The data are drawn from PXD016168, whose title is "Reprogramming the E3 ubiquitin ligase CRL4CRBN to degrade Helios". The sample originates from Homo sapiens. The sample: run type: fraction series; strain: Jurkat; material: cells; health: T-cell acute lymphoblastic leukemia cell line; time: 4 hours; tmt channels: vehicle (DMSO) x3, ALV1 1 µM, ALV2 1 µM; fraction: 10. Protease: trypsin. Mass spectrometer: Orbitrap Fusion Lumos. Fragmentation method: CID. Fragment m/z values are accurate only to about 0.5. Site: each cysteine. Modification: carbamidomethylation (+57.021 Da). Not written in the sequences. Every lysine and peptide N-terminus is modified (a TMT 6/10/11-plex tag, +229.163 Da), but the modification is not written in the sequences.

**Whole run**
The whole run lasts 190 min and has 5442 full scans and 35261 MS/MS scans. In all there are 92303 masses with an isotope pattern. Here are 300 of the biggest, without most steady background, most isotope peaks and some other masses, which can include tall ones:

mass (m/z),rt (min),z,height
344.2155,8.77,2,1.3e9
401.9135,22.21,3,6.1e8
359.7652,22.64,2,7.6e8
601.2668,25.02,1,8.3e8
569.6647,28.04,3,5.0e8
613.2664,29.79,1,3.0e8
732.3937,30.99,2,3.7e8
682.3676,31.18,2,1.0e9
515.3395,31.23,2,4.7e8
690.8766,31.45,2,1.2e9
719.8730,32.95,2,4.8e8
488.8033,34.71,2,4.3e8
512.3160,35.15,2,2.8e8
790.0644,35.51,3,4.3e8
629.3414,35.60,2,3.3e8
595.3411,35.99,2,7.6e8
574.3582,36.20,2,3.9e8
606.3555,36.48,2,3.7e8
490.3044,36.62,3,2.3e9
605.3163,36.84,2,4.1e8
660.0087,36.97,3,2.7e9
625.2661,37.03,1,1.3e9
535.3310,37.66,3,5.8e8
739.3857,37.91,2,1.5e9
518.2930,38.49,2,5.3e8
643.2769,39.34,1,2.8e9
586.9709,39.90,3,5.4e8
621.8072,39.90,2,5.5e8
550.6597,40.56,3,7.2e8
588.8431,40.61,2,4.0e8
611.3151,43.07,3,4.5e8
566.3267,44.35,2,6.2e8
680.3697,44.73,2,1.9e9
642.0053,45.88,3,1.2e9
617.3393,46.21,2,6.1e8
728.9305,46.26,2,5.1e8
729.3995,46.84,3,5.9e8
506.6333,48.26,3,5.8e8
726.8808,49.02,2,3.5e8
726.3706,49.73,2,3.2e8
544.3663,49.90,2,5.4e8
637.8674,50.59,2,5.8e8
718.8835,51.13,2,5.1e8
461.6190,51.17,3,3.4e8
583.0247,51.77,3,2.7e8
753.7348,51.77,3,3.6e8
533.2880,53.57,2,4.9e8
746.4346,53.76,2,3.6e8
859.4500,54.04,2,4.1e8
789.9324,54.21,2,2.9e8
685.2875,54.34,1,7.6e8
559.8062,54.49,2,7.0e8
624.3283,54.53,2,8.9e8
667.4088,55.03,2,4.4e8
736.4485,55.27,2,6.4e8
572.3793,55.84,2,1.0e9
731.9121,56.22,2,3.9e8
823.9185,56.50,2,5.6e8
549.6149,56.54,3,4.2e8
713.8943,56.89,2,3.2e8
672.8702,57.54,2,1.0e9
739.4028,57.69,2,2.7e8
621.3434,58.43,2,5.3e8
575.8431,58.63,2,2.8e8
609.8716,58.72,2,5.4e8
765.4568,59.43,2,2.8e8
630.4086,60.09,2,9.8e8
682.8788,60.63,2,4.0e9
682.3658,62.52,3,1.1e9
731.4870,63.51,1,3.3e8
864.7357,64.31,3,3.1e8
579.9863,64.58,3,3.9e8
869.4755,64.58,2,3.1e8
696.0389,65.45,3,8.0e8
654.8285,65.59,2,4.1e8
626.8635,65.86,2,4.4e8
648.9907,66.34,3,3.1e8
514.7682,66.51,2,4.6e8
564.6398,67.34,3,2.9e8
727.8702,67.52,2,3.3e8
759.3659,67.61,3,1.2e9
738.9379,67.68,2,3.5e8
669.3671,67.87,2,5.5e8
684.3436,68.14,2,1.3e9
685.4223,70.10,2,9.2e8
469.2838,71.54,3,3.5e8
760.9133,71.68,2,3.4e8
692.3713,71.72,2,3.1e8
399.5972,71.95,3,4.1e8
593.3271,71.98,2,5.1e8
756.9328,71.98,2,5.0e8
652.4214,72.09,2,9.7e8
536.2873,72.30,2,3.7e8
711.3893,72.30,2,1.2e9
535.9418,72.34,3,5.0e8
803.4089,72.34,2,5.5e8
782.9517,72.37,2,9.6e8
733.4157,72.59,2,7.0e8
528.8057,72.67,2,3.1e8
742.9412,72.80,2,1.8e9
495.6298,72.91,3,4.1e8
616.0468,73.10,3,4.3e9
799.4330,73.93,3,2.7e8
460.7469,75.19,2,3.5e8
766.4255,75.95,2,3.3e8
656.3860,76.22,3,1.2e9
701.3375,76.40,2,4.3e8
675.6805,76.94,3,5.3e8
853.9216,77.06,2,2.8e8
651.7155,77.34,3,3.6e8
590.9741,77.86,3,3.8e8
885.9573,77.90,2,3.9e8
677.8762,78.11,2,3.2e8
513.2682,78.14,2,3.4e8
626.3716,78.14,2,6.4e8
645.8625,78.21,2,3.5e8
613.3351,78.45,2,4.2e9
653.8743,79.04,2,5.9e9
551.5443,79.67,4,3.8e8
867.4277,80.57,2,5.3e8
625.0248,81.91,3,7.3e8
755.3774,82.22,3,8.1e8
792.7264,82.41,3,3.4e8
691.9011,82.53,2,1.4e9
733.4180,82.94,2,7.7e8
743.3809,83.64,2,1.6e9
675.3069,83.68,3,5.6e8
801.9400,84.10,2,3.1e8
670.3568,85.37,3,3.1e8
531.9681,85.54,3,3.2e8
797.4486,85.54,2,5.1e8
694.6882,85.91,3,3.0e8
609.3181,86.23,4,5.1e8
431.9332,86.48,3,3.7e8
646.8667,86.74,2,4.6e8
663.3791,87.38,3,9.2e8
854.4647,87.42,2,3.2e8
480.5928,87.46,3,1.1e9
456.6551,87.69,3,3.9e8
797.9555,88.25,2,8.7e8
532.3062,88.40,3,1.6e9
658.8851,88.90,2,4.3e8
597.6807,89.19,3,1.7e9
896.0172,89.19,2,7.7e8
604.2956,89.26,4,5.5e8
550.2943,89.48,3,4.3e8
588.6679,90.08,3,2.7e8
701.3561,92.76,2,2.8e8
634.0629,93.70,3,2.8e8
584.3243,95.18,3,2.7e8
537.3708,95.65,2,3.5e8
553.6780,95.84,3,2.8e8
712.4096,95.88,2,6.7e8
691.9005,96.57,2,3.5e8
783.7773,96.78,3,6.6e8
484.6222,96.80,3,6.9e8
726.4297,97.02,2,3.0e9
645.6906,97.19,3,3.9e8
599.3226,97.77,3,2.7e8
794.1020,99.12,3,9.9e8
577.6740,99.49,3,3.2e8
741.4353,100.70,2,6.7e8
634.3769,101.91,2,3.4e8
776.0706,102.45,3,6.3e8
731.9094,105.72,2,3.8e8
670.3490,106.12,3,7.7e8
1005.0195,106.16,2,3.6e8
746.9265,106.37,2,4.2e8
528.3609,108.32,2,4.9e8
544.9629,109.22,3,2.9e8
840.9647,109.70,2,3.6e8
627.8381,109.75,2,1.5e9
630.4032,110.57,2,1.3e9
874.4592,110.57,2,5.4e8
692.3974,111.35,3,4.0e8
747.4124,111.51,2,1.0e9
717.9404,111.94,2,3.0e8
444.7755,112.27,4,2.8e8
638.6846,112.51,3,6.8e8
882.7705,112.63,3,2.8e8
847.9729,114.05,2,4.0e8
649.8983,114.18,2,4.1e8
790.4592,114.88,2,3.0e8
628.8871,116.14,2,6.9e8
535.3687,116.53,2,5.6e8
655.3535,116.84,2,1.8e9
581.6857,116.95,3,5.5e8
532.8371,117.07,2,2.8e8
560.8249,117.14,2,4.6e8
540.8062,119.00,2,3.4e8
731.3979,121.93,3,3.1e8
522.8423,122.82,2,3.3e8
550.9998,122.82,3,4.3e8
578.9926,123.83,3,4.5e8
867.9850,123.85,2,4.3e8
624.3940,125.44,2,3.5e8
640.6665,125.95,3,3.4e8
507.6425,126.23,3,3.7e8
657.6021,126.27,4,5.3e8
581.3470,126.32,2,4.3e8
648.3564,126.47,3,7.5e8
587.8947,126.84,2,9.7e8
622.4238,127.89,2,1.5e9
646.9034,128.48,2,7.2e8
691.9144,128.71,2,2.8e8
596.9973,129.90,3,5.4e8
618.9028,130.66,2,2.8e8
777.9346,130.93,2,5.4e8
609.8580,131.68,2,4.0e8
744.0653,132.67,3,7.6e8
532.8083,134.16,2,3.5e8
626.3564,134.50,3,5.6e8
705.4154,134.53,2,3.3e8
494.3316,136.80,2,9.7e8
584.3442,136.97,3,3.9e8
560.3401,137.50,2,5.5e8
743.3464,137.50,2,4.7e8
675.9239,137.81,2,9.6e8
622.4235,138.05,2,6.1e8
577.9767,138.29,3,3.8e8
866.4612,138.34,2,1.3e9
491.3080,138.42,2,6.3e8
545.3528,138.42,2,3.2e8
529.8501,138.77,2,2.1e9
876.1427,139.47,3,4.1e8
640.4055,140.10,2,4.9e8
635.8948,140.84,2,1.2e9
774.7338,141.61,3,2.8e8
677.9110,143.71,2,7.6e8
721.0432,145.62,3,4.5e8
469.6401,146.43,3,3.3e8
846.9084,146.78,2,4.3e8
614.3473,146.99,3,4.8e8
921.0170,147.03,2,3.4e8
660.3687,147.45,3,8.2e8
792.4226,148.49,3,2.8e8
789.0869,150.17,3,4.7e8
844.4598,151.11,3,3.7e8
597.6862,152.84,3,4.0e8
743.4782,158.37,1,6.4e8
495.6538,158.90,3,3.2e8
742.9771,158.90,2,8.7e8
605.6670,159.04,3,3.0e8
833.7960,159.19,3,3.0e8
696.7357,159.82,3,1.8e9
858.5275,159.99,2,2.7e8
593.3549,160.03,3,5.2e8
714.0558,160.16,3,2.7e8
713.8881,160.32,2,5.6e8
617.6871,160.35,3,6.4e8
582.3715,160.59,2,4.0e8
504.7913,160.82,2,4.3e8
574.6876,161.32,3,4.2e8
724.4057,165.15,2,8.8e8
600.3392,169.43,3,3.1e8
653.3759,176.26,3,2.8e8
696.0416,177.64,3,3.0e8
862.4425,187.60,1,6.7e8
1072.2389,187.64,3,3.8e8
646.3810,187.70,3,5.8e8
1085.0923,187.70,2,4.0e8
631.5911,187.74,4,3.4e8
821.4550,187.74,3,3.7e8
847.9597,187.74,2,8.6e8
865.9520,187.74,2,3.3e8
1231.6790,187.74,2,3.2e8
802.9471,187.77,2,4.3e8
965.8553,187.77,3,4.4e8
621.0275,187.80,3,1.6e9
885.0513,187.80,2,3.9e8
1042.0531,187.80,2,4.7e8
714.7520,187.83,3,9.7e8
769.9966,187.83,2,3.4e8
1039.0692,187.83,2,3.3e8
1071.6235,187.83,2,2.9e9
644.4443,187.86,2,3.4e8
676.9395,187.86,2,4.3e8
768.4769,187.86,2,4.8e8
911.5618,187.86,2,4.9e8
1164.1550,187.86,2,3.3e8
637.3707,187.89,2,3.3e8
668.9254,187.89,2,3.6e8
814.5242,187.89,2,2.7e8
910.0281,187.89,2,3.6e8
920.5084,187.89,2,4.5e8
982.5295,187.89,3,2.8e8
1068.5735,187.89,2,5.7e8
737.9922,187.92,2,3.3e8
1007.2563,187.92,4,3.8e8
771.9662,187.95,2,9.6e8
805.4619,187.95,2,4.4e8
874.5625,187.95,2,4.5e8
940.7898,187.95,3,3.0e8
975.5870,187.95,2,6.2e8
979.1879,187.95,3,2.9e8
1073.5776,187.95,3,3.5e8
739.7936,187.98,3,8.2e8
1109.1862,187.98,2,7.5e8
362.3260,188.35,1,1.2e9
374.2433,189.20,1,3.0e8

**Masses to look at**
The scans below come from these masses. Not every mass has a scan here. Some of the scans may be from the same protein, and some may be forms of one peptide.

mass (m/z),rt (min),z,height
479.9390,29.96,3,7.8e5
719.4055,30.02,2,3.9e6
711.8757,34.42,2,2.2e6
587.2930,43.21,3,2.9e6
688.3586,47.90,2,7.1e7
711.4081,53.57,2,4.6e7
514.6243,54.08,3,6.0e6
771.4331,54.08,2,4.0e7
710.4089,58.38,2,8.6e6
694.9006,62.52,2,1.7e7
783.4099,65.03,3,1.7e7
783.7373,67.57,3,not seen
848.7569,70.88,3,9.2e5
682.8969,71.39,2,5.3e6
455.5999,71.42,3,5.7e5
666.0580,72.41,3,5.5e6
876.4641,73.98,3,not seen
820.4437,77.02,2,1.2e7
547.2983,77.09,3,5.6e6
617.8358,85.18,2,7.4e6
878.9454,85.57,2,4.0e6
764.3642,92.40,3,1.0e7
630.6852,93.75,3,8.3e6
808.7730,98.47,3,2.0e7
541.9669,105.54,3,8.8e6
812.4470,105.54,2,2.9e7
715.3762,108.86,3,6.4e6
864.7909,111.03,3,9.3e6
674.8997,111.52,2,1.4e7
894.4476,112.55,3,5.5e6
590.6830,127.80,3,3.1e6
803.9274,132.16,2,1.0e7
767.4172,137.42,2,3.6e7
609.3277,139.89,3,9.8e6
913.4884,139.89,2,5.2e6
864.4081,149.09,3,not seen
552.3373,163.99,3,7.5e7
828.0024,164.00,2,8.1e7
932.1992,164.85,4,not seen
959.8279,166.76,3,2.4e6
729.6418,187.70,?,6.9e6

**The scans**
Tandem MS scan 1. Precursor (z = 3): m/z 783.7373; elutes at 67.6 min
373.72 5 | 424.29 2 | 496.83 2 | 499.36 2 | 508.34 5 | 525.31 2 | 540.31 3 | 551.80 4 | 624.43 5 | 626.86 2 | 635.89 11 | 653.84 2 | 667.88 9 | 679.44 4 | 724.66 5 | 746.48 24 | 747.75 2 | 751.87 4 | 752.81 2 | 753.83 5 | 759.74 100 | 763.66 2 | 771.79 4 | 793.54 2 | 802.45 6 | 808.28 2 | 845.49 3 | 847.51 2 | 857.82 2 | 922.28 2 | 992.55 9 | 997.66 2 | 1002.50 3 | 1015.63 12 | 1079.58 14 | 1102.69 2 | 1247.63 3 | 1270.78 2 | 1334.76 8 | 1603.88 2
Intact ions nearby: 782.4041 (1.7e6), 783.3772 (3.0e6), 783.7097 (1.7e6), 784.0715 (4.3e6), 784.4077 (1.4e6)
Matched peaks:
373.72  y5^2+
508.34  y8^2+
540.31  b9^2+
551.80  y9^2+
624.43  b11^2+
626.86  y11-18^2+
635.89  y11^2+
667.88  b12^2+
679.44  y12^2+
746.48  y5
751.87  b14^2+
802.45  b15^2+
845.49  b7
847.51  y6
992.55  b8
997.66  y8-18
1015.63  y8
1079.58  b9
1102.69  y9
1247.63  b11
1270.78  y11
1334.76  b12
1603.88  b15
ID: SPDASSAFSPASPATPN[Deamidated]GTK
Posterior probability: 0.80

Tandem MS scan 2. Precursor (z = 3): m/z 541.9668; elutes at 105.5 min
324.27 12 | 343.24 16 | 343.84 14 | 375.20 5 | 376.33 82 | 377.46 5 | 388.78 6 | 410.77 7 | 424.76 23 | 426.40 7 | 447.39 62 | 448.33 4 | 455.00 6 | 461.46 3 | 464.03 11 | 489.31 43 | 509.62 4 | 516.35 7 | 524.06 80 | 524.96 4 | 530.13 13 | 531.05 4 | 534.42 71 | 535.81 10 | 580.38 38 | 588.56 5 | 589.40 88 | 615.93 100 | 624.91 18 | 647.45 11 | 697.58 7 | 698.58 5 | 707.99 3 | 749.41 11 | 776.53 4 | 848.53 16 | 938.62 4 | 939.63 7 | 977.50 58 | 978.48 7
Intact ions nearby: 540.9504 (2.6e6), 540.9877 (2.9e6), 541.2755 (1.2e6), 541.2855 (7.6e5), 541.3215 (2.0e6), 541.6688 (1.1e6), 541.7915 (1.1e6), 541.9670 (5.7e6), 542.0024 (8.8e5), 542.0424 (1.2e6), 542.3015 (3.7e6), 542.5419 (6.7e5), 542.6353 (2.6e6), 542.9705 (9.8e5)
Matched peaks:
324.27  y4^2+
376.33  y1
377.46  y1 iso1
388.78  y5^2+
424.76  b5^2+
447.39  y2
448.33  y2 iso1
489.31  b6^2+
516.35  y3-18
534.42  y3
580.38  b8-18^2+
589.40  b8^2+
615.93  b9-18^2+
624.91  b9^2+
647.45  y4
749.41  b4
776.53  y5
848.53  b5
977.50  b6
978.48  b6 iso1
ID: MICDVEISAK
Posterior probability: 0.99

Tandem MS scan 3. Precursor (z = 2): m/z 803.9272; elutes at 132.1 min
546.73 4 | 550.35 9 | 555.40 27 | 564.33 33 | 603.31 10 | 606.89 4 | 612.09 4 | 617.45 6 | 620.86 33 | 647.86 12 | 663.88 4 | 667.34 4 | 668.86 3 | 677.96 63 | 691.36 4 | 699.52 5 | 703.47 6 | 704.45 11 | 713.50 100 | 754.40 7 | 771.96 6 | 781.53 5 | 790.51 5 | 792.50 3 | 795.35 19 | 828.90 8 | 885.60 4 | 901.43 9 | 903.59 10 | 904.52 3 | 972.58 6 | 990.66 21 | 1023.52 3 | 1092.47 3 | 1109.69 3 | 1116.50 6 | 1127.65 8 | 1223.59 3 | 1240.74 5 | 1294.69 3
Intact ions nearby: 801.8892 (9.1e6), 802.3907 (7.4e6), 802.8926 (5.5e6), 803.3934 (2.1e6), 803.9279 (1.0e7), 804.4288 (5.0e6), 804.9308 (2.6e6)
Matched peaks:
555.40  b8-18^2+
564.33  b8^2+
617.45  y5
620.86  b9^2+
677.96  b10^2+
703.47  b4
704.45  y6
713.50  b11^2+
790.51  b5
885.60  b6-18
903.59  b6
972.58  b7-18
990.66  b7
1109.69  b8-18
1127.65  b8
1240.74  b9
ID: LCSISLSHINAY
Posterior probability: 0.99

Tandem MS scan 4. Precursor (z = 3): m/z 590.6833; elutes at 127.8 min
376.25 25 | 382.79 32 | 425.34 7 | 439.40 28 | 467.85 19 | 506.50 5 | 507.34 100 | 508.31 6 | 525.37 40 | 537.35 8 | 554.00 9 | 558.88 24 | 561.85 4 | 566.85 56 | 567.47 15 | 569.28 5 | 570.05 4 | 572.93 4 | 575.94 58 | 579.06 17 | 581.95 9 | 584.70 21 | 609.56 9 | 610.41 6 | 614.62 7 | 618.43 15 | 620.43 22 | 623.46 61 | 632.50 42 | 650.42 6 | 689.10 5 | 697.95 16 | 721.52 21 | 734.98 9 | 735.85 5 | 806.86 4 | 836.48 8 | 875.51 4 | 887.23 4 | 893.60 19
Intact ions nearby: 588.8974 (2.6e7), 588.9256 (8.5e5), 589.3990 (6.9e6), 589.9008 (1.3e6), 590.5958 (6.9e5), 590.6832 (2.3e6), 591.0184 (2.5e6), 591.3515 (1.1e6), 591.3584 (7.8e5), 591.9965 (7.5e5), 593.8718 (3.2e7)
Matched peaks:
376.25  y1
382.79  b5^2+
439.40  b6^2+
467.85  b7^2+
507.34  y2
508.31  y2 iso1
525.37  b8^2+
537.35  b3
566.85  b9-18^2+
575.94  b9^2+
584.70  precursor-18^3+
620.43  y3
623.46  b10-18^2+
632.50  b10^2+
650.42  b4
697.95  b11^2+
721.52  y4
836.48  y5
875.51  y6-18
893.60  y6
ID: GLHLNLGDTIMK
Posterior probability: 0.99

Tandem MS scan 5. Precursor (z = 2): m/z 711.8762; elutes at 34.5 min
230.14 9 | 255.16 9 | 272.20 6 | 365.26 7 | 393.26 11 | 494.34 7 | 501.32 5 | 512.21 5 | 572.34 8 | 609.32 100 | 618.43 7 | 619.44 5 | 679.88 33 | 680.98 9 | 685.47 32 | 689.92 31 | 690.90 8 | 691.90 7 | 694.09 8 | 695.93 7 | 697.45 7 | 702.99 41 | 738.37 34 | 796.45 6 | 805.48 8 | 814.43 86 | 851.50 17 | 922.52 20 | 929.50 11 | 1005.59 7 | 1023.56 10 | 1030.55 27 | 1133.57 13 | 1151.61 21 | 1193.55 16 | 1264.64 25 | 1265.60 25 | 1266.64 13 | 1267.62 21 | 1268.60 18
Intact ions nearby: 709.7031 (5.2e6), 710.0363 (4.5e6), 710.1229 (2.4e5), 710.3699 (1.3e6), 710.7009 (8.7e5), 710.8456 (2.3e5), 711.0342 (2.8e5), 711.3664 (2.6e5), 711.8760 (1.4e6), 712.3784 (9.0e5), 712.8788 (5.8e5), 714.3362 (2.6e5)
Matched peaks:
255.16  y2-17
272.20  y2
365.26  a1
393.26  b1
494.34  b2
501.32  y4
572.34  y5
609.32  b3
685.47  y6
702.99  precursor-18^2+
738.37  b4
796.45  y7-18
814.43  y7
851.50  b5
922.52  b6
929.50  y8
1005.59  b7-18
1023.56  b7
1030.55  y9
1133.57  b8-18
1151.61  b8
ID: YTDELATQPR
Posterior probability: 0.99

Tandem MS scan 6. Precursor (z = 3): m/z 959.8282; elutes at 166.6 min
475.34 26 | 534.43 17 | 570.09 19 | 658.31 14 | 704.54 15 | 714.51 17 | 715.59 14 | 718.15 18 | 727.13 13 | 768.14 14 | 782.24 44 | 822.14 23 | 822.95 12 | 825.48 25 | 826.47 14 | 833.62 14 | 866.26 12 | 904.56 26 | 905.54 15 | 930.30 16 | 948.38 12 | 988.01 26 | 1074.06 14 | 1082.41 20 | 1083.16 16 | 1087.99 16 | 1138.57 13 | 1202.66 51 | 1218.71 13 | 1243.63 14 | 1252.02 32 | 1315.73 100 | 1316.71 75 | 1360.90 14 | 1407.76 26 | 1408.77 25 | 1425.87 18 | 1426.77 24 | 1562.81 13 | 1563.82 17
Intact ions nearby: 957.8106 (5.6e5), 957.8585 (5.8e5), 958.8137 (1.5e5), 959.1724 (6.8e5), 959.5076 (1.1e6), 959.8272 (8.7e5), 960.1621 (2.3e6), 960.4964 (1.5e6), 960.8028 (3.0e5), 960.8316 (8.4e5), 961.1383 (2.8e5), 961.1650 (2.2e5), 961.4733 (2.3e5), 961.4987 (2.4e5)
Matched peaks:
475.34  y2
534.43  b7^2+
570.09  b8^2+
658.31  y10^2+
704.54  y4
727.13  y11^2+
782.24  b12^2+
825.48  b5
826.47  b5 iso1
833.62  y5
866.26  b14^2+
904.56  y6
905.54  y6 iso1
930.30  b15^2+
1087.99  b18^2+
1138.57  b8
1218.71  y9
1252.02  b21^2+
1315.73  y10
1316.71  y10 iso1
1407.76  b11-18
1408.77  b11-18 iso1
1425.87  b11
1562.81  b12
ID: YLGFDELASSLHPAQDAENDVK
Posterior probability: 0.99

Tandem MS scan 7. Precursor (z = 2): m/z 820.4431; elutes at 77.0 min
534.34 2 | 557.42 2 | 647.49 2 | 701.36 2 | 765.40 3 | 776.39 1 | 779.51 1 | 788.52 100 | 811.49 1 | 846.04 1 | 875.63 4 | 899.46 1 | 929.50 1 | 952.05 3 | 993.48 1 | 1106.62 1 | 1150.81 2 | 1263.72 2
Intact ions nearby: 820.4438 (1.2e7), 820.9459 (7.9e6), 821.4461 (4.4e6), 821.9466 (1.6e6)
Compared with scan 2, this peptide measures about 15.99 Da heavier. The peaks in common include that scan's y4. Moved by the same mass: scan 2's b4 to 765.40, b6 to 993.48.
Matched peaks:
647.49  y4
765.40  b4
875.63  y6
993.48  b6
1106.62  b7
ID: M[Oxidation]ICDVEISAK
Posterior probability: 0.90

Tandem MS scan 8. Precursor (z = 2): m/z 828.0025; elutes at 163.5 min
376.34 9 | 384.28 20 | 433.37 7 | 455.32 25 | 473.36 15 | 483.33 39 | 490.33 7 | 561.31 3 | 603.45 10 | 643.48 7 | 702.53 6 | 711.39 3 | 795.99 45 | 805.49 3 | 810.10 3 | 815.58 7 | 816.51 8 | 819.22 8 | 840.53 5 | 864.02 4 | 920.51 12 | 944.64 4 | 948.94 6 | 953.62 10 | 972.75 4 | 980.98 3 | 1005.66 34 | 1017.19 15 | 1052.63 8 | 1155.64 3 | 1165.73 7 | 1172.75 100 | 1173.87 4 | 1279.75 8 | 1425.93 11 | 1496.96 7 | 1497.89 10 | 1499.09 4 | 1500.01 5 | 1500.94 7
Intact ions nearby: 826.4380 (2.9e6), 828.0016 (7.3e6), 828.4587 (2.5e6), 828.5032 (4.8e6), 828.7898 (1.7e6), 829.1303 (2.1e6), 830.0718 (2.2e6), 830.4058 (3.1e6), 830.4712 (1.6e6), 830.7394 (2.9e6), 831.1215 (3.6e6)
Matched peaks:
376.34  y1
384.28  b2
455.32  a3
483.33  b3
490.33  y2
603.45  y3
702.53  y4
711.39  b5
815.58  y5
819.22  precursor-18^2+
840.53  b6
944.64  y6
953.62  b7
1052.63  b8
1155.64  y8-17
1165.73  b9
1172.75  y8
1173.87  y8 iso1
1279.75  b10
ID: PGVPMEIVLNK
Posterior probability: 0.90

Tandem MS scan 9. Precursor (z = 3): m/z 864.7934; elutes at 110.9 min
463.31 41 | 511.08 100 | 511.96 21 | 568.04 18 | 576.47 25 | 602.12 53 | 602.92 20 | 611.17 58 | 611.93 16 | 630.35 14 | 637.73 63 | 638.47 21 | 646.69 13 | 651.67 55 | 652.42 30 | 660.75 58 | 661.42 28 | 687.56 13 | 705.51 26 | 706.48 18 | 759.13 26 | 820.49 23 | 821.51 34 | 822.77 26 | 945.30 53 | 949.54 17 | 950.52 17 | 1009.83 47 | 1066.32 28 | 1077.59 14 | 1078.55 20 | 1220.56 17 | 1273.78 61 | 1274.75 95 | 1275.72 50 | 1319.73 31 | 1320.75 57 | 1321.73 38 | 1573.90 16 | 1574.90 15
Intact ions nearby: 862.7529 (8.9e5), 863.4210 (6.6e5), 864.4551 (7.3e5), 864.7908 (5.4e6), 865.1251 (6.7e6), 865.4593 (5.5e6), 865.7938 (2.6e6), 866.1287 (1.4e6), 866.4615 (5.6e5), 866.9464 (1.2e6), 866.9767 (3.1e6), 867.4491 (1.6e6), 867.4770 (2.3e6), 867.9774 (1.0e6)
Matched peaks:
463.31  y2
511.08  b6^2+
576.47  y3
611.17  b8^2+
630.35  b3
637.73  y9^2+
660.75  b9^2+
705.51  y4
820.49  y5
822.77  b12^2+
949.54  y6
1077.59  y7
1220.56  b8
1273.78  y9
1319.73  b9
ID: REDFQDISVPVQEDELSK
Posterior probability: 0.99

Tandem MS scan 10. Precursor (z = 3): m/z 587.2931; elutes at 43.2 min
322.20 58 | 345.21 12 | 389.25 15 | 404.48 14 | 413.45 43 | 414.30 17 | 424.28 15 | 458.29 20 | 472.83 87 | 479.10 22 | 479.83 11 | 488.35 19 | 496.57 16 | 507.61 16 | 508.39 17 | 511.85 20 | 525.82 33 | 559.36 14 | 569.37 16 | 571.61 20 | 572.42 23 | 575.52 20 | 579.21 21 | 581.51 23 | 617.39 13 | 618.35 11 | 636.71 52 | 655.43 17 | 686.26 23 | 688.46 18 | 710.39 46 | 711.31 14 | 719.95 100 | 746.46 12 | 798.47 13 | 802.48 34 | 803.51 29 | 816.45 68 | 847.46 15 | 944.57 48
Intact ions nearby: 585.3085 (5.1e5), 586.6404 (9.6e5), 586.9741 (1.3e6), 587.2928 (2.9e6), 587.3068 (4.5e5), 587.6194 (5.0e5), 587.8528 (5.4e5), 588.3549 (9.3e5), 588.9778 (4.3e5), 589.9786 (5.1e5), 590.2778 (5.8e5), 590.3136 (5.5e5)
Matched peaks:
322.20  y2
345.21  b1
424.28  y6^2+
458.29  b2
472.83  y7^2+ or y11^3+
525.82  b7^2+
559.36  a3
569.37  b3-18
579.21  y4
581.51  precursor-18^3+
655.43  b9^2+
688.46  b4
710.39  y5
711.31  y5 iso1
719.95  b10^2+
798.47  b5-18
816.45  b5
847.46  y6
944.57  y7
ID: DLETQPHMQEFR
Posterior probability: 0.99

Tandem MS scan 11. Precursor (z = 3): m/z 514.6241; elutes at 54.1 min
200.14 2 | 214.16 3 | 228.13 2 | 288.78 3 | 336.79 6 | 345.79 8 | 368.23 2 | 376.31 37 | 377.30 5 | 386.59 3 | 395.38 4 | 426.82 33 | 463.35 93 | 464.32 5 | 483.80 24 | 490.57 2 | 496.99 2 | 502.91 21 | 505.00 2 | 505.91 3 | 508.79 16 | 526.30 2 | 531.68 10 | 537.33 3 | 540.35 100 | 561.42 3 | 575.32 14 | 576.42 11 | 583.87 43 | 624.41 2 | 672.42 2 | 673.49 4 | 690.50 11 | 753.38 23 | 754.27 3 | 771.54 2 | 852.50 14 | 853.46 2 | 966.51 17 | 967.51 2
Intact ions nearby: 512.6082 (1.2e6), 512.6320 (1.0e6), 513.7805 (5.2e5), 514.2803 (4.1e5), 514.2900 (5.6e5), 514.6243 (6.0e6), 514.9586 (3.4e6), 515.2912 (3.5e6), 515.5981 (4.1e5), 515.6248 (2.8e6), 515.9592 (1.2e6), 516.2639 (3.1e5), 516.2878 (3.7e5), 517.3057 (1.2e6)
Matched peaks:
288.78  y3^2+
345.79  y4^2+
376.31  y1
395.38  y5^2+
426.82  b6^2+
463.35  y2
464.32  y2 iso1
483.80  b7^2+
508.79  precursor-18^3+
537.33  b3
540.35  b8^2+
576.42  y3
583.87  b9^2+
624.41  b4
673.49  y4-17
690.50  y4
753.38  b5
754.27  b5 iso1
852.50  b6
853.46  b6 iso1
966.51  b7
967.51  b7 iso1
ID: SGYSEVNLSK
Posterior probability: 0.99

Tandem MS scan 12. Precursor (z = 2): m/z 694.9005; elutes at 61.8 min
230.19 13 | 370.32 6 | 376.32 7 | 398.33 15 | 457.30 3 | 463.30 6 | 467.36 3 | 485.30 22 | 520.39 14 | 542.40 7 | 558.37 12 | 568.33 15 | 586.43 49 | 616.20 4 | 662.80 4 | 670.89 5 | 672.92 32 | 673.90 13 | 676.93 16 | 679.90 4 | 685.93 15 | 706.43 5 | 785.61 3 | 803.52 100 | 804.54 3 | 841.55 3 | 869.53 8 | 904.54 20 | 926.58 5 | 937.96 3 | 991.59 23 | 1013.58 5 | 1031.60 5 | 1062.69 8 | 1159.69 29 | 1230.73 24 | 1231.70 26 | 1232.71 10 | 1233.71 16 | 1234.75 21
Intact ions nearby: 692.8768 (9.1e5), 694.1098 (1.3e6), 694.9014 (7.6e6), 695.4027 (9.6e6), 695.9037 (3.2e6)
Matched peaks: no ion series assigned
ID: no confident match

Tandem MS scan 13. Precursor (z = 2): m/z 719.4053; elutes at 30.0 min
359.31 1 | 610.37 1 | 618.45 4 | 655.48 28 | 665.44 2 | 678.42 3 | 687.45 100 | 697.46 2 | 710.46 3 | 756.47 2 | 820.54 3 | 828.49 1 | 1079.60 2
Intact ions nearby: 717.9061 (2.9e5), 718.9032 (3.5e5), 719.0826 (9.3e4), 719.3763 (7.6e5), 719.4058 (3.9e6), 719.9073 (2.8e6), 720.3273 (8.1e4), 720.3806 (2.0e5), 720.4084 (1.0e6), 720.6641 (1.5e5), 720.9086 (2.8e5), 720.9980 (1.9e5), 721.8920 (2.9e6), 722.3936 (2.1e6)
Matched peaks:
610.37  y3
618.45  b4
687.45  a5
697.46  b5-18
710.46  precursor-18^2+
820.54  y5
828.49  b6
1079.60  y8
ID: ETGTPISM[Oxidation]K
Posterior probability: 0.90

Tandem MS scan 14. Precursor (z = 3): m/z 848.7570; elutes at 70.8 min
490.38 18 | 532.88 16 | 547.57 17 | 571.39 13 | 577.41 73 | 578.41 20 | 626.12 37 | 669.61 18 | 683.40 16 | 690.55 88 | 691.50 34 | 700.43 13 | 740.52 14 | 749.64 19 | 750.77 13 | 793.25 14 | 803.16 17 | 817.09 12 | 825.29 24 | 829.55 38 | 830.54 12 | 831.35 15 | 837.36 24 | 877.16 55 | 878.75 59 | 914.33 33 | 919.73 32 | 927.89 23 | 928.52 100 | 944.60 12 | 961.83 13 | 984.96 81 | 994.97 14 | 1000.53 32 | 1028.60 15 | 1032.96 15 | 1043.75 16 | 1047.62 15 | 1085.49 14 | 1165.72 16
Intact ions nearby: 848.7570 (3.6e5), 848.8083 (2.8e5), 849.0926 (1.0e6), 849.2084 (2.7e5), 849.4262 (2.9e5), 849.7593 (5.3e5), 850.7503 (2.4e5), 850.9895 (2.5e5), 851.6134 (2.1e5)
Matched peaks:
490.38  y2
577.41  y3
578.41  y3 iso1
626.12  b10^2+
669.61  b11^2+
683.40  b5
690.55  y4
691.50  y4 iso1
740.52  b12-18^2+
749.64  b12^2+
793.25  b13^2+
878.75  b15^2+
927.89  b16^2+
984.96  b17^2+
1047.62  y8
ID: GSTAHFSGFESCSNGVISNK
Posterior probability: 0.99

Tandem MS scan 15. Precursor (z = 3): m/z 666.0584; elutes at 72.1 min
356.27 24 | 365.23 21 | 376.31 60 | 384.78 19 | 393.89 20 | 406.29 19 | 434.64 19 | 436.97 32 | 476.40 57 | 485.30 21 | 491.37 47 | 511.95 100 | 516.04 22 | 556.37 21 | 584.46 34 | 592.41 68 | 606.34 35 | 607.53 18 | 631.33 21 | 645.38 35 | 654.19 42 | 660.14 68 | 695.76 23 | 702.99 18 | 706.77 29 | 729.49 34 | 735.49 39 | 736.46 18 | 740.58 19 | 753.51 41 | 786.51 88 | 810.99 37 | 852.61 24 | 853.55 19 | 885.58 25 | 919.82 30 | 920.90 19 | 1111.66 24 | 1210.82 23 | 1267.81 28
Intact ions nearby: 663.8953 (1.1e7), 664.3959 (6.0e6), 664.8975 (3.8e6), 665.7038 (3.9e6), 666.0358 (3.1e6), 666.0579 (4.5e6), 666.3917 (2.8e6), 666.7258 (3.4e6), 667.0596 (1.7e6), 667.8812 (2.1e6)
Matched peaks:
365.23  y4^2+
376.31  y1
393.89  y5^2+
406.29  b6^2+
476.40  b8-18^2+
485.30  b8^2+
491.37  y2
511.95  b9-18^2+
592.41  y3
606.34  b11^2+
660.14  precursor-18^3+
702.99  b13^2+
729.49  y4
740.58  b5
753.51  b14^2+
786.51  y5
810.99  b15^2+
885.58  y6
1111.66  b10 or y9-17
1210.82  b11
1267.81  b12
ID: LLVANAGTAAVGHTDK
Posterior probability: 0.90

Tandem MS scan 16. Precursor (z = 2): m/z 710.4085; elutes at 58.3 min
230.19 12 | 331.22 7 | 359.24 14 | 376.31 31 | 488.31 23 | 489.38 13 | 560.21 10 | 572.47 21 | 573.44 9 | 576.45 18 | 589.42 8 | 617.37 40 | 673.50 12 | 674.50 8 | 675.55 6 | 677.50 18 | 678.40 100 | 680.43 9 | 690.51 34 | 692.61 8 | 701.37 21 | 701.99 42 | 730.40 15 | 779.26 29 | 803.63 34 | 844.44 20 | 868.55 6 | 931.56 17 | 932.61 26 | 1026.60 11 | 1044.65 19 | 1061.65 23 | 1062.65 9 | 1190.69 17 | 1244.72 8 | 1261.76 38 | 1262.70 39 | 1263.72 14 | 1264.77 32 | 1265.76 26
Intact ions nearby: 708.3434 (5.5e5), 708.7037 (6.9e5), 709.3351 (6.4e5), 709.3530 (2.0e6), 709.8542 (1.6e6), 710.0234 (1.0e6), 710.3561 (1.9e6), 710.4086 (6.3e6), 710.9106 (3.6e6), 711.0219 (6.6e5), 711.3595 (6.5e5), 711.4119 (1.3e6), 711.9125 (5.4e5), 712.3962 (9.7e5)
Matched peaks:
331.22  a1
359.24  b1
376.31  y1
488.31  b2
489.38  y2
576.45  y3
589.42  a3
617.37  b3
673.50  y4-17
690.51  y4
701.37  precursor-18^2+
730.40  b4
803.63  y5
844.44  b5
931.56  b6
932.61  y6
1026.60  b7-18
1044.65  b7 or y7-17
1061.65  y7
1062.65  y7 iso1
ID: EEELNSLK
Posterior probability: 0.99

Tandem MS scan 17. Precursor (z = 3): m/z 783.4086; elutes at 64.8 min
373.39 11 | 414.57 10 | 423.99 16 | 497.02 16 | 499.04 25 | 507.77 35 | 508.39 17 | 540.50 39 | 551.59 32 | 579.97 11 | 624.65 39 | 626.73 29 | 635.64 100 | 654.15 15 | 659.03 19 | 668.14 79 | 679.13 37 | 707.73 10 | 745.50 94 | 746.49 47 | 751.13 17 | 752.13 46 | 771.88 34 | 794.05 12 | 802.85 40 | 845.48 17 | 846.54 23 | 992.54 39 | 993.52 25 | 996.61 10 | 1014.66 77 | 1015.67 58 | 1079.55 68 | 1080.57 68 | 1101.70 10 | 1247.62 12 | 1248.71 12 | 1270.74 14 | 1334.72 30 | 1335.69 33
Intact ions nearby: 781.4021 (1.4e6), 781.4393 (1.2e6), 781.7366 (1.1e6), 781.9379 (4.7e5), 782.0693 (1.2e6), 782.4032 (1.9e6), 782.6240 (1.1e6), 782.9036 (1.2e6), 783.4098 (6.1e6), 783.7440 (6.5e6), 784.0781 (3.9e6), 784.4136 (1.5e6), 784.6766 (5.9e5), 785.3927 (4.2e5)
Matched peaks:
373.39  y5^2+
423.99  y6^2+
497.02  b8^2+
507.77  y8^2+
540.50  b9^2+
551.59  y9^2+
579.97  b10-18^2+
624.65  b11^2+
635.64  y11^2+
659.03  b12-18^2+
668.14  b12^2+
679.13  y12^2+
745.50  y5
746.49  y5 iso1
752.13  b14^2+
802.85  b15^2+
845.48  b7
846.54  y6
992.54  b8
993.52  b8 iso1
996.61  y8-18
1014.66  y8
1015.67  y8 iso1
1079.55  b9
1101.70  y9
1247.62  b11
1334.72  b12
ID: SPDASSAFSPASPATPNGTK
Posterior probability: 0.90

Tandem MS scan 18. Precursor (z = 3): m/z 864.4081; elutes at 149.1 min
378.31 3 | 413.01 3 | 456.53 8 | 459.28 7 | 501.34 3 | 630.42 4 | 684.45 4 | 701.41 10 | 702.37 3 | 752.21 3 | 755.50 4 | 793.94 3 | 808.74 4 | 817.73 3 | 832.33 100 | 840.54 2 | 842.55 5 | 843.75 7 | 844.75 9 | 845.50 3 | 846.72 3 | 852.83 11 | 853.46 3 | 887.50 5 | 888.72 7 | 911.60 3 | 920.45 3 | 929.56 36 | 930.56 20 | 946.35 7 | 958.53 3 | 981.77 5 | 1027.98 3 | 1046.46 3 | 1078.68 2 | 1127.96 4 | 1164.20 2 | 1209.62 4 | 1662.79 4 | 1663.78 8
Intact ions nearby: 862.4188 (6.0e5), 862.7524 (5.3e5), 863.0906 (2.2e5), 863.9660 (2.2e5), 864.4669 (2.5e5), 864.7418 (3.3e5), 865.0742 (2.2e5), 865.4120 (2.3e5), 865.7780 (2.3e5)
Matched peaks:
456.53  b8-18^2+
459.28  b3
501.34  y3
630.42  y4
684.45  b5
701.41  y5
702.37  y5 iso1
755.50  b6
817.73  b14^2+
832.33  y13^2+
842.55  b7
852.83  b15^2+
887.50  y6
911.60  b8-18
929.56  b8
930.56  b8 iso1
958.53  y7
981.77  b17^2+
1662.79  y13
ID: SAAPQASSPPDYTMAWAEYYR
Posterior probability: 0.99

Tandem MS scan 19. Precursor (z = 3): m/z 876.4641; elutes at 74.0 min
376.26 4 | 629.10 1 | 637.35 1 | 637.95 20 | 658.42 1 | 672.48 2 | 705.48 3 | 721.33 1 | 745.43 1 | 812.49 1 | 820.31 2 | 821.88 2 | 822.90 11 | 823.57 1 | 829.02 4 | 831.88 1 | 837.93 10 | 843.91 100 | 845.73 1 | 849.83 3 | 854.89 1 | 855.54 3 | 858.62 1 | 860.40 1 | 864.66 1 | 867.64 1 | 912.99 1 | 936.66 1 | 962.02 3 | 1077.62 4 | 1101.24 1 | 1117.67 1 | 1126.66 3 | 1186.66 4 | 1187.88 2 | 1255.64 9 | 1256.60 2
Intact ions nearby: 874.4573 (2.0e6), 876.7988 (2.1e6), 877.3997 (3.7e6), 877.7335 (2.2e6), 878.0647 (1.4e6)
Matched peaks:
376.26  y1
637.95  y7^2+
705.48  y4
829.02  y11-98^2+
843.91  precursor-98^3+
962.02  b13^2+
1077.62  b16-98^2+
1126.66  b16^2+
1186.66  b9
1255.64  b10-98
1256.60  b10-98 iso1
ID: VETVSQPSES[Phospho]PKDTIDK
Posterior probability: 0.98

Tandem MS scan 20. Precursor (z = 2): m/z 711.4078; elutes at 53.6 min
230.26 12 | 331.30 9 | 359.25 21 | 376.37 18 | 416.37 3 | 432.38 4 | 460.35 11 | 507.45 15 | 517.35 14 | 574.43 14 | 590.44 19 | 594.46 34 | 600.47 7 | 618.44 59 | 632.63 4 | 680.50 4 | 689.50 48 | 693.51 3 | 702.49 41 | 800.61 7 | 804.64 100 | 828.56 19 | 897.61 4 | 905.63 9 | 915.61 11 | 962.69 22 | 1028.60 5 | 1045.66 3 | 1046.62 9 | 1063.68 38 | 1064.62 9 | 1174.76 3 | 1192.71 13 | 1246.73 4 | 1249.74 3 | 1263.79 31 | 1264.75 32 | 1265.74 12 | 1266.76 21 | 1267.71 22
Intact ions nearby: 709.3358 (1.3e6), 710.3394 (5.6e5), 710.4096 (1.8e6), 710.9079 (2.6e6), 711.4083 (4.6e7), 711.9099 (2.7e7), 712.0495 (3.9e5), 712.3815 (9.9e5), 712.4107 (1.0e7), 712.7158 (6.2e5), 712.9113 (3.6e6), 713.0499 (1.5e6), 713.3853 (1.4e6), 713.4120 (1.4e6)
Against scan 13, the neutral mass is about 16.00 Da lighter. Recurring here: that scan's b4 and b6. Moved by the same mass: scan 13's y3 to 594.46, y5 to 804.64, y8 to 1063.68.
Matched peaks:
331.30  a1
359.25  b1
376.37  y1
432.38  a2
460.35  b2
507.45  y2
517.35  b3
590.44  a4
594.46  y3
600.47  b4-18
618.44  b4
702.49  precursor-18^2+
800.61  a6
804.64  y5
828.56  b6
897.61  b7-18
905.63  y6
915.61  b7
962.69  y7
1028.60  b8-18
1045.66  y8-18
1046.62  b8
1063.68  y8
1064.62  y8 iso1
ID: ETGTPISMK
Posterior probability: 0.99

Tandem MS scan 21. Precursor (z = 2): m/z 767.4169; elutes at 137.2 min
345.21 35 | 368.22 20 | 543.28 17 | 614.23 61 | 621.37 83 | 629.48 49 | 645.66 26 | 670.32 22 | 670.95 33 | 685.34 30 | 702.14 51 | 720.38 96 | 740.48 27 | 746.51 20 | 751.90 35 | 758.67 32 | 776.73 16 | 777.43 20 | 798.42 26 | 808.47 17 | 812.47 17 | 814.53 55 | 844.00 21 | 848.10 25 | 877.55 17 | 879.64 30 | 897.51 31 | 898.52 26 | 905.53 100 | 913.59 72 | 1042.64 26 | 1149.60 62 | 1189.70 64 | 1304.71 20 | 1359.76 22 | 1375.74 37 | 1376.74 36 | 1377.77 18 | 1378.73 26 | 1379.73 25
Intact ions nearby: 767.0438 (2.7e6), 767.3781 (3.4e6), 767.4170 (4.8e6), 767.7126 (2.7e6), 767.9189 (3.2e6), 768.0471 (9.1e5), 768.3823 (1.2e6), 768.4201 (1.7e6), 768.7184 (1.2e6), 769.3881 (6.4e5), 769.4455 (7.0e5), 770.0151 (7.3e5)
Matched peaks:
345.21  b1
368.22  y3-17
621.37  b3
629.48  y5
720.38  b4
740.48  y6-17
758.67  precursor-18^2+
777.43  b5
814.53  y7
877.55  a6
905.53  b6
913.59  y8
1042.64  y9
1149.60  b8
1189.70  y10
1359.76  b10
ID: DFEVGQPFPLR
Posterior probability: 0.99

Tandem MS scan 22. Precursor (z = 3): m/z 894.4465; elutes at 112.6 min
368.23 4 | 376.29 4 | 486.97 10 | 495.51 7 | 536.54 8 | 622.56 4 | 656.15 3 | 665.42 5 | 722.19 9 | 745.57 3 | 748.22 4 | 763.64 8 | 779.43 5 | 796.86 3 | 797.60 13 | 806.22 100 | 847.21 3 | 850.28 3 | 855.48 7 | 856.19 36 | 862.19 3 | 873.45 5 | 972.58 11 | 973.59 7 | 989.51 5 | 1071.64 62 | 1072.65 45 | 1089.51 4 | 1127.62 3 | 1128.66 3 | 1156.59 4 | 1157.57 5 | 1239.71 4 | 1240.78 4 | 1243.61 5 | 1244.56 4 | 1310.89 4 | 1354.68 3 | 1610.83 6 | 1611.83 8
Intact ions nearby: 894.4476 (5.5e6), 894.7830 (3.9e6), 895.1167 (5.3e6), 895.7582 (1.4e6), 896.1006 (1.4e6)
Matched peaks:
376.29  y1
486.97  b7^2+
495.51  y6^2+
536.54  b8^2+
622.56  y8^2+
656.15  b11^2+
665.42  y3
722.19  y10^2+
745.57  b5
763.64  b13^2+
779.43  y4
806.22  y12^2+
873.45  b6
972.58  b7
973.59  b7 iso1
989.51  y6
1071.64  b8
1072.65  b8 iso1
1156.59  y7
1239.71  b10
1243.61  y8
1244.56  y8 iso1
1310.89  b11
1354.68  y9-17
1610.83  y12
1611.83  y13-98
ID: ASEIDQVVPAAQSS[Phospho]PINCEK
Posterior probability: 0.95

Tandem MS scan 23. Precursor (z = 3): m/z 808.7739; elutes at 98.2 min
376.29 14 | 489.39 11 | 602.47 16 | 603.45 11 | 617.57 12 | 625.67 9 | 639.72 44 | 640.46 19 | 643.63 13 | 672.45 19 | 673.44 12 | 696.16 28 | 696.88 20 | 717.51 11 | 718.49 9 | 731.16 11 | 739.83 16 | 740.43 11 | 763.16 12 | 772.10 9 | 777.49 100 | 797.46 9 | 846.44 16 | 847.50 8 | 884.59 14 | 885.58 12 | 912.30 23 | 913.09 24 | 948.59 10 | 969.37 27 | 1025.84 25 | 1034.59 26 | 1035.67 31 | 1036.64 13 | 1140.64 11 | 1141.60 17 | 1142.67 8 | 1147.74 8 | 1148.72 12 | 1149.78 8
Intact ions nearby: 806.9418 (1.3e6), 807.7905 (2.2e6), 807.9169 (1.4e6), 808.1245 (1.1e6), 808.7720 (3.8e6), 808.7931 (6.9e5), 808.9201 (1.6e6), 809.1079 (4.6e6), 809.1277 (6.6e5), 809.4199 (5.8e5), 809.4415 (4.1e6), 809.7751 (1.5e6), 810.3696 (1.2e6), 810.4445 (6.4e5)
Matched peaks:
376.29  y1
489.39  y2
602.47  y3
639.72  b9^2+
672.45  b4
696.16  b10^2+
717.51  y4
846.44  y5
847.50  y5 iso1
884.59  b6
912.30  b14^2+ or y14^2+
969.37  y15^2+
1034.59  y7
1140.64  b8
1147.74  y8
ID: EELAPDQQHLSTEDLIK
Posterior probability: 0.99

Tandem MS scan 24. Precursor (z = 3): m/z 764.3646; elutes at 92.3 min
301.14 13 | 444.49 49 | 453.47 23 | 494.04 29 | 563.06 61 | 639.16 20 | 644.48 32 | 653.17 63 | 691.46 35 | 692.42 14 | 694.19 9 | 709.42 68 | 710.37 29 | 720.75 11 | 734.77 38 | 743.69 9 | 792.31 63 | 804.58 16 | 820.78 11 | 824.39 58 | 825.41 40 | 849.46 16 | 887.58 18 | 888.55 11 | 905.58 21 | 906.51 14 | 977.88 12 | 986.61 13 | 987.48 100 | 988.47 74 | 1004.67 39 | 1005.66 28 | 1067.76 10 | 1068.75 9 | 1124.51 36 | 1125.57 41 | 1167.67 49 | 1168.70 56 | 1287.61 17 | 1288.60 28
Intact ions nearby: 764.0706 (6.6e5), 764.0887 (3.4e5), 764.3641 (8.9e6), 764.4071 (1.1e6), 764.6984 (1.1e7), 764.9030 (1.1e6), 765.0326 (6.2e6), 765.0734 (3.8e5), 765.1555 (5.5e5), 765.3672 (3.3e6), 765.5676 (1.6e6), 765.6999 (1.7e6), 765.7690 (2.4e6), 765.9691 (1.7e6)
Matched peaks:
453.47  b6^2+
494.04  y8^2+ or b7-18^2+
563.06  y9^2+
639.16  y16^3+
644.48  y10^2+
653.17  b9^2+
691.46  b4
692.42  b4 iso1
694.19  y11^2+
709.42  y6
710.37  y6 iso1
734.77  b10^2+
792.31  b11^2+
804.58  b5
820.78  b12^2+
824.39  y7
825.41  y7 iso1
887.58  b6-18
905.58  b6
906.51  b6 iso1
977.88  b15^2+
986.61  b7-18
987.48  y8
988.47  y8 iso1
1004.67  b7
1005.66  b7 iso1
1124.51  y9
1167.67  b8
1287.61  y10
ID: FEGQITVYHYDGGPCYR
Posterior probability: 0.99

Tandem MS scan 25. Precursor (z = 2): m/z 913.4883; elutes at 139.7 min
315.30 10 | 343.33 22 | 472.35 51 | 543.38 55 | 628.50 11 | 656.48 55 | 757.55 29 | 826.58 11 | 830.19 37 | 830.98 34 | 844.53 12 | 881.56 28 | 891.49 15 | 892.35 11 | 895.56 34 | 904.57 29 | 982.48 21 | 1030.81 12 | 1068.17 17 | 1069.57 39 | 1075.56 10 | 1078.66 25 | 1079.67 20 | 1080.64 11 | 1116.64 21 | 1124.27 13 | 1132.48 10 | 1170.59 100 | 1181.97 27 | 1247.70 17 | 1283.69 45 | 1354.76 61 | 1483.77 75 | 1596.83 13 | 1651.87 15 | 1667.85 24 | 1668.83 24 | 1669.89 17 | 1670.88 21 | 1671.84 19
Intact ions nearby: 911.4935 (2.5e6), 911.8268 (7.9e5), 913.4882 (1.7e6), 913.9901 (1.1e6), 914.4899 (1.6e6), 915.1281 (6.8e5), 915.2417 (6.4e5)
Matched peaks:
315.30  a1
343.33  b1
472.35  b2
543.38  b3
628.50  a4
656.48  b4
757.55  b5
826.58  b6-18
844.53  b6
895.56  y8
904.57  precursor-18^2+
982.48  y9
1069.57  y10
1116.64  b9
1170.59  y11
1247.70  b10
1283.69  y12
1354.76  y13
1483.77  y14
1651.87  b14
ID: IEAITSSGQMGSFIR
Posterior probability: 0.99

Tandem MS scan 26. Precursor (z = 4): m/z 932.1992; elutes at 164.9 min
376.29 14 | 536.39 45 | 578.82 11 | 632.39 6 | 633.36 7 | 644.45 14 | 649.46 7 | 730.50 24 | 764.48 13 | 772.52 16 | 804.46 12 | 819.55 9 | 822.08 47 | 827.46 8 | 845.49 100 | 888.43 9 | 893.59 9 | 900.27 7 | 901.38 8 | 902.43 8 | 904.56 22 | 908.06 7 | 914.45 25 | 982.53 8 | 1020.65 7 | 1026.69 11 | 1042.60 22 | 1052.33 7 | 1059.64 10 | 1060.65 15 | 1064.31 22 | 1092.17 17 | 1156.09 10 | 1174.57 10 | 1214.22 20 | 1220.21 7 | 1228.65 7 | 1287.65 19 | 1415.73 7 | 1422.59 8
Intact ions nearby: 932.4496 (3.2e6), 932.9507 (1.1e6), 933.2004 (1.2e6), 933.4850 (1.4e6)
Matched peaks:
376.29  y1
536.39  y2
632.39  y3-17
644.45  b10^2+
649.46  y3
764.48  y4
772.52  b12^2+
822.08  b13^2+
893.59  y5
1042.60  y15^2+
1059.64  b17^2+
1092.17  y16^2+
1156.09  y17^2+
1174.57  b9
1214.22  b20-18^2+
1220.21  y18^2+
1287.65  b10
1415.73  b11
ID: EPSSGQETEIQQVNSNCLTLQEMEDLCK
Posterior probability: 0.90

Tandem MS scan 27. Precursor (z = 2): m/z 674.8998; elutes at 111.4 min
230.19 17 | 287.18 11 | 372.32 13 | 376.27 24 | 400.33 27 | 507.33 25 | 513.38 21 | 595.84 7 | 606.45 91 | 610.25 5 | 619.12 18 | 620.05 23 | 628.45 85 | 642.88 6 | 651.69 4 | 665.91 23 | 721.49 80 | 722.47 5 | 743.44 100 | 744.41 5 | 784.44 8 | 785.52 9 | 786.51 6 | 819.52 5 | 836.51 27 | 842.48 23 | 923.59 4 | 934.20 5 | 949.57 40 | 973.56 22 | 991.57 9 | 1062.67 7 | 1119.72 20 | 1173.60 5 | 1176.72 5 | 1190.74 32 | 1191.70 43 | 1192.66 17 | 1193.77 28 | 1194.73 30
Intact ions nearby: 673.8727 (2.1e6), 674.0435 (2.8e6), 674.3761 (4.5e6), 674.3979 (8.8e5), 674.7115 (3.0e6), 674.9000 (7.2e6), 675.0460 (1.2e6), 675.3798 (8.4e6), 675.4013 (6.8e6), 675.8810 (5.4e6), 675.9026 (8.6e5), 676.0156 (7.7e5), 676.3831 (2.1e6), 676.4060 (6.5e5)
Matched peaks:
287.18  b1
372.32  a2
376.27  y1
400.33  b2
507.33  y2
513.38  b3
606.45  y3
628.45  b4
665.91  precursor-18^2+
721.49  y4
722.47  y4 iso1
743.44  b5
744.41  b5 iso1
819.52  y5-17
836.51  y5
842.48  b6
949.57  y6
973.56  b7
1062.67  y7
ID: GIIDDVMK
Posterior probability: 0.99

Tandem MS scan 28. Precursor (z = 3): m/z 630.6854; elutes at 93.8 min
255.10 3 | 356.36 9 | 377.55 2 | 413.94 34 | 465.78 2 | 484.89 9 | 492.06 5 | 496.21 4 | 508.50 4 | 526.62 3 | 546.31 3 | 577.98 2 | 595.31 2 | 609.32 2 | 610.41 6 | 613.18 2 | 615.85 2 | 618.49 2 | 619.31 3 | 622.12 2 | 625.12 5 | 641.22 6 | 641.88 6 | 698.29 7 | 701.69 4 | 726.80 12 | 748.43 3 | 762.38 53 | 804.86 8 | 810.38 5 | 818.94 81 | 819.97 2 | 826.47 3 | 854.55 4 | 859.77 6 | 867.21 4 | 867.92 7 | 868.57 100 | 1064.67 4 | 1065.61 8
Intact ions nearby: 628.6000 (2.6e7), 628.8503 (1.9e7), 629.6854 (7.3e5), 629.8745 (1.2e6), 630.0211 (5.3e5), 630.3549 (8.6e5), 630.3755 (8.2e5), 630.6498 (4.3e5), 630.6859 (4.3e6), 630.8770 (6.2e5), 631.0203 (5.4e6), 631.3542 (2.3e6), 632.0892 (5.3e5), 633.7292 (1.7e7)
Matched peaks:
255.10  y2
356.36  b4^2+
413.94  b5^2+
496.21  y5
609.32  y6
726.80  b12^2+
762.38  b13^2+
818.94  b14^2+
826.47  b5
867.92  b15^2+
1064.67  y11
ID: RPLDDGVGNQLGALVH
Posterior probability: 0.99

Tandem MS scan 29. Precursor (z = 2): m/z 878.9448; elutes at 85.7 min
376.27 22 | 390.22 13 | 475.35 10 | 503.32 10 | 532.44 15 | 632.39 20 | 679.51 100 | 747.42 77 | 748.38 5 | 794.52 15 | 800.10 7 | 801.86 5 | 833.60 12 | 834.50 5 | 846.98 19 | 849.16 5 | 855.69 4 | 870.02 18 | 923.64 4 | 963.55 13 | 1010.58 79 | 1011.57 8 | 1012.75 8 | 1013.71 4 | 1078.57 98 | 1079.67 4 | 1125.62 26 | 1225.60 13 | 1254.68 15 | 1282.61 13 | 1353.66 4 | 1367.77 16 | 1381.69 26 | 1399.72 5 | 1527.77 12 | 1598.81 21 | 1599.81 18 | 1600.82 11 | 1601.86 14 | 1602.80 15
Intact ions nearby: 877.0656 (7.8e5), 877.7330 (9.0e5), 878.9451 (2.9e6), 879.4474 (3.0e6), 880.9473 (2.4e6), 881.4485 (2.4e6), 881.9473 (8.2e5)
Matched peaks:
376.27  y1
390.22  b1
475.35  a2 or y2
503.32  b2
532.44  y3
632.39  b3
679.51  y4
747.42  b4
748.38  b4 iso1
794.52  y5
834.50  b5
870.02  precursor-18^2+
923.64  y6
963.55  b6
1010.58  y7
1011.57  y7 iso1
1078.57  b7
1079.67  b7 iso1
1125.62  y8
1225.60  b8
1254.68  y9
1282.61  b9
1353.66  a10
1367.77  y10
1381.69  b10
ID: CLEDSEDFGVK
Posterior probability: 0.99

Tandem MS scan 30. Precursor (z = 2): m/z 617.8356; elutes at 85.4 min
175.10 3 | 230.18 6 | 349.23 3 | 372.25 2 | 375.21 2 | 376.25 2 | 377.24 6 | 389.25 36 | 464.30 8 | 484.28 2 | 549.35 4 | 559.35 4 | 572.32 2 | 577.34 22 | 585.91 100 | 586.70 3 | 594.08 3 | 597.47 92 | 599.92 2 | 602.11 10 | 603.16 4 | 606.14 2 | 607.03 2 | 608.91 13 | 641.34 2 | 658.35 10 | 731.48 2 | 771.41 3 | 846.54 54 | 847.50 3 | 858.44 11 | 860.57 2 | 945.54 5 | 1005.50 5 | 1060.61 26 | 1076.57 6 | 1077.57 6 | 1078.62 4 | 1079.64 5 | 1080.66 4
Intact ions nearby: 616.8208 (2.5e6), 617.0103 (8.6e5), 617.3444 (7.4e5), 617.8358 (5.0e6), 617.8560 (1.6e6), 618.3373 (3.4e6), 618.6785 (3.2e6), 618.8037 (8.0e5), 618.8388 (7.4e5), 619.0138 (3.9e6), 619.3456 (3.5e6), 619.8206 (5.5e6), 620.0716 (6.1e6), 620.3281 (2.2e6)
Matched peaks:
175.10  y1
349.23  a1
372.25  y3-17
377.24  b1
389.25  y3
464.30  b2
549.35  a3
559.35  b3-18
577.34  b3
608.91  precursor-18^2+
641.34  y6-17
658.35  y6
731.48  b5
771.41  y7
846.54  b6
847.50  b6 iso1
858.44  y8
945.54  b7
1060.61  b8
ID: FSLPGDVDR
Posterior probability: 0.99

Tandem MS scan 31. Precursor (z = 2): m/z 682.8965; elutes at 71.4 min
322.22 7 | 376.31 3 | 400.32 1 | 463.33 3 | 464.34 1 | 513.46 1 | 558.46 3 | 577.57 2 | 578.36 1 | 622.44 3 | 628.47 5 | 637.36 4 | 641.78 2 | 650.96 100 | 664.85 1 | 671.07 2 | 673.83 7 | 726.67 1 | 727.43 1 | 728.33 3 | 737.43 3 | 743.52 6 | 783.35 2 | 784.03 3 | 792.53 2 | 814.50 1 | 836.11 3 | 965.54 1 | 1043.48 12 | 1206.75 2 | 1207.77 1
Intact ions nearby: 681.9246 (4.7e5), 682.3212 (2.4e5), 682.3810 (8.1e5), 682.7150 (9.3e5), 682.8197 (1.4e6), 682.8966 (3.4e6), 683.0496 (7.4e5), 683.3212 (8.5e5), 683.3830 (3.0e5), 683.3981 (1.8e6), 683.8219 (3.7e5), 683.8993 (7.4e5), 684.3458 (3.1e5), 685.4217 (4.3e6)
Against scan 27, this peptide measures about 15.99 Da heavier. The peaks in common include that scan's b2, b4, b5 and y1. Shifted by that mass: that scan's y3 to 622.44, y4 to 737.43.
Matched peaks:
376.31  y1
400.32  b2
622.44  y3
628.47  b4
737.43  y4
743.52  b5
ID: GIIDDVM[Oxidation]K
Posterior probability: 0.90

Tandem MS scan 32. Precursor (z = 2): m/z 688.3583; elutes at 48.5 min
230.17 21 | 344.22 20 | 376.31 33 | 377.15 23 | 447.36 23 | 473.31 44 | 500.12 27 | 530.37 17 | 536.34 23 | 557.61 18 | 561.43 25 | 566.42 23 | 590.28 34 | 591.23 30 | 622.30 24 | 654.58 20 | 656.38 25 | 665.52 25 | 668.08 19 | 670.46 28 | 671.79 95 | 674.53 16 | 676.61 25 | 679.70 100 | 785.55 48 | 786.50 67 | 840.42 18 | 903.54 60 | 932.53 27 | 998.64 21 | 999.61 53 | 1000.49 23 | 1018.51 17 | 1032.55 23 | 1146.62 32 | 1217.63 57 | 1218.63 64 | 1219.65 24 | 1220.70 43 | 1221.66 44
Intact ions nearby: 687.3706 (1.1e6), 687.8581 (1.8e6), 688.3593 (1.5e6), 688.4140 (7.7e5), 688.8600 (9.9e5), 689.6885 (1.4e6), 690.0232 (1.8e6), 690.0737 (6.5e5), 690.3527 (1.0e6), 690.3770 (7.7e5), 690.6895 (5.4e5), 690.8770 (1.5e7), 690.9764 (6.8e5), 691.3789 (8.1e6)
Matched peaks:
344.22  b1
376.31  y1
473.31  b2
530.37  b3
536.34  y2
665.52  y3-18 or a4
679.70  precursor-18^2+
840.42  b5
903.54  y5
1032.55  y6
ID: NEGYFCK
Posterior probability: 0.95

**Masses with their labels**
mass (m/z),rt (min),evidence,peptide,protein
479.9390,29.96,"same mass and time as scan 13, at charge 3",ETGTPISM[Oxidation]K,POLA1
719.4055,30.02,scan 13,ETGTPISM[Oxidation]K,POLA1
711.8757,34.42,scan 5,YTDELATQPR,USP1
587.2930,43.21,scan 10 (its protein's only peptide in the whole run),DLETQPHMQEFR,P3H1 (rests on one peptide)
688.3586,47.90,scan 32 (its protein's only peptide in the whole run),NEGYFCK,AKAP11 (rests on one peptide)
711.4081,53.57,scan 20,ETGTPISMK,POLA1
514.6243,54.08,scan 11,SGYSEVNLSK,POLA1
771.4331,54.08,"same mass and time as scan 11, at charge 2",SGYSEVNLSK,POLA1
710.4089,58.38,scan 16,EEELNSLK,MOCS3
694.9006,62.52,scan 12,unknown,-
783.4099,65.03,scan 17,SPDASSAFSPASPATPNGTK,GLE1
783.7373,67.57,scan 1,SPDASSAFSPASPATPN[Deamidated]GTK (uncertain),"GLE1, if the peptide is right"
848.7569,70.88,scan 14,GSTAHFSGFESCSNGVISNK,RANBP9
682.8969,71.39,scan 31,GIIDDVM[Oxidation]K,CEP76
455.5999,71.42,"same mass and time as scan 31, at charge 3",GIIDDVM[Oxidation]K,CEP76
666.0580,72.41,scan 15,LLVANAGTAAVGHTDK,PDXDC1 (or a close relative)
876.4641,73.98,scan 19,VETVSQPSES[Phospho]PKDTIDK,SCAF11
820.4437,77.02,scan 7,M[Oxidation]ICDVEISAK,POLA1
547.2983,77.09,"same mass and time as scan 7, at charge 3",M[Oxidation]ICDVEISAK,POLA1
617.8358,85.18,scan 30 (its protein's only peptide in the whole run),FSLPGDVDR,PDSS1 (rests on one peptide)
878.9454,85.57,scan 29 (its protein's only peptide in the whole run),CLEDSEDFGVK,ANKRD10 (rests on one peptide)
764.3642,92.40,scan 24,FEGQITVYHYDGGPCYR,MOCS3
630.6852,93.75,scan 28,RPLDDGVGNQLGALVH,FUBP3
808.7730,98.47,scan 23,EELAPDQQHLSTEDLIK,CEP76
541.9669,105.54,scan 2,MICDVEISAK,POLA1
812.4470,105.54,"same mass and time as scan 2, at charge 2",MICDVEISAK,POLA1
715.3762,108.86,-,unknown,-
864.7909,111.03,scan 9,REDFQDISVPVQEDELSK,USP1
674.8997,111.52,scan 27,GIIDDVMK,CEP76
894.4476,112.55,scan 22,ASEIDQVVPAAQSS[Phospho]PINCEK,USP1
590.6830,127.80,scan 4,GLHLNLGDTIMK,DDX60
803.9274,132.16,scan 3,LCSISLSHINAY,USP39
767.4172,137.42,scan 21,DFEVGQPFPLR,DDX60
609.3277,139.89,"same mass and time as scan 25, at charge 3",IEAITSSGQMGSFIR,GLE1
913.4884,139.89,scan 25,IEAITSSGQMGSFIR,GLE1
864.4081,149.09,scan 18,SAAPQASSPPDYTMAWAEYYR,FUBP3
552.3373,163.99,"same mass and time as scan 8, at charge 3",PGVPMEIVLNK,HYOU1
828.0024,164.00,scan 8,PGVPMEIVLNK,HYOU1
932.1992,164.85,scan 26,EPSSGQETEIQQVNSNCLTLQEMEDLCK,DDX60
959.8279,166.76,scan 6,YLGFDELASSLHPAQDAENDVK,DDX60
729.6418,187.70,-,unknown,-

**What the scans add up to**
- Scans 2, 7, 11, 13 and 20: 3 peptides of DNA polymerase alpha catalytic subunit (POLA1, P09884). These scans cover residues 403-411, 689-698 and 1444-1453 of its 1462 residues.
- Scans 4, 6, 21 and 26: 4 peptides of Probable ATP-dependent RNA helicase DDX60 (DDX60, Q8IY21). These scans cover residues 283-310, 395-406, 421-431 and 701-722 of its 1712 residues.
- Scans 5, 9 and 22: 3 peptides of Ubiquitin carboxyl-terminal hydrolase 1 (USP1, O94782). These scans cover residues 54-73, 170-179 and 450-467 of its 785 residues.
- Scans 16 and 24: 2 peptides of Adenylyltransferase and sulfurtransferase MOCS3 (MOCS3, O95396). These scans cover residues 18-25 and 208-224 of its 460 residues.
- Scans 17 and 25: 2 peptides of mRNA export factor GLE1 (GLE1, Q53GS7). These scans cover residues 88-107 and 656-670 of its 698 residues. Scan 1 may belong here too.
- Scans 18 and 28: 2 peptides of Far upstream element-binding protein 3 (FUBP3, Q96I24). These scans cover residues 58-73 and 532-552 of its 572 residues.
- Scans 23, 27 and 31: 2 peptides of Centrosomal protein of 76 kDa (CEP76, Q8TAP6). These scans cover residues 38-54 and 60-67 of its 659 residues.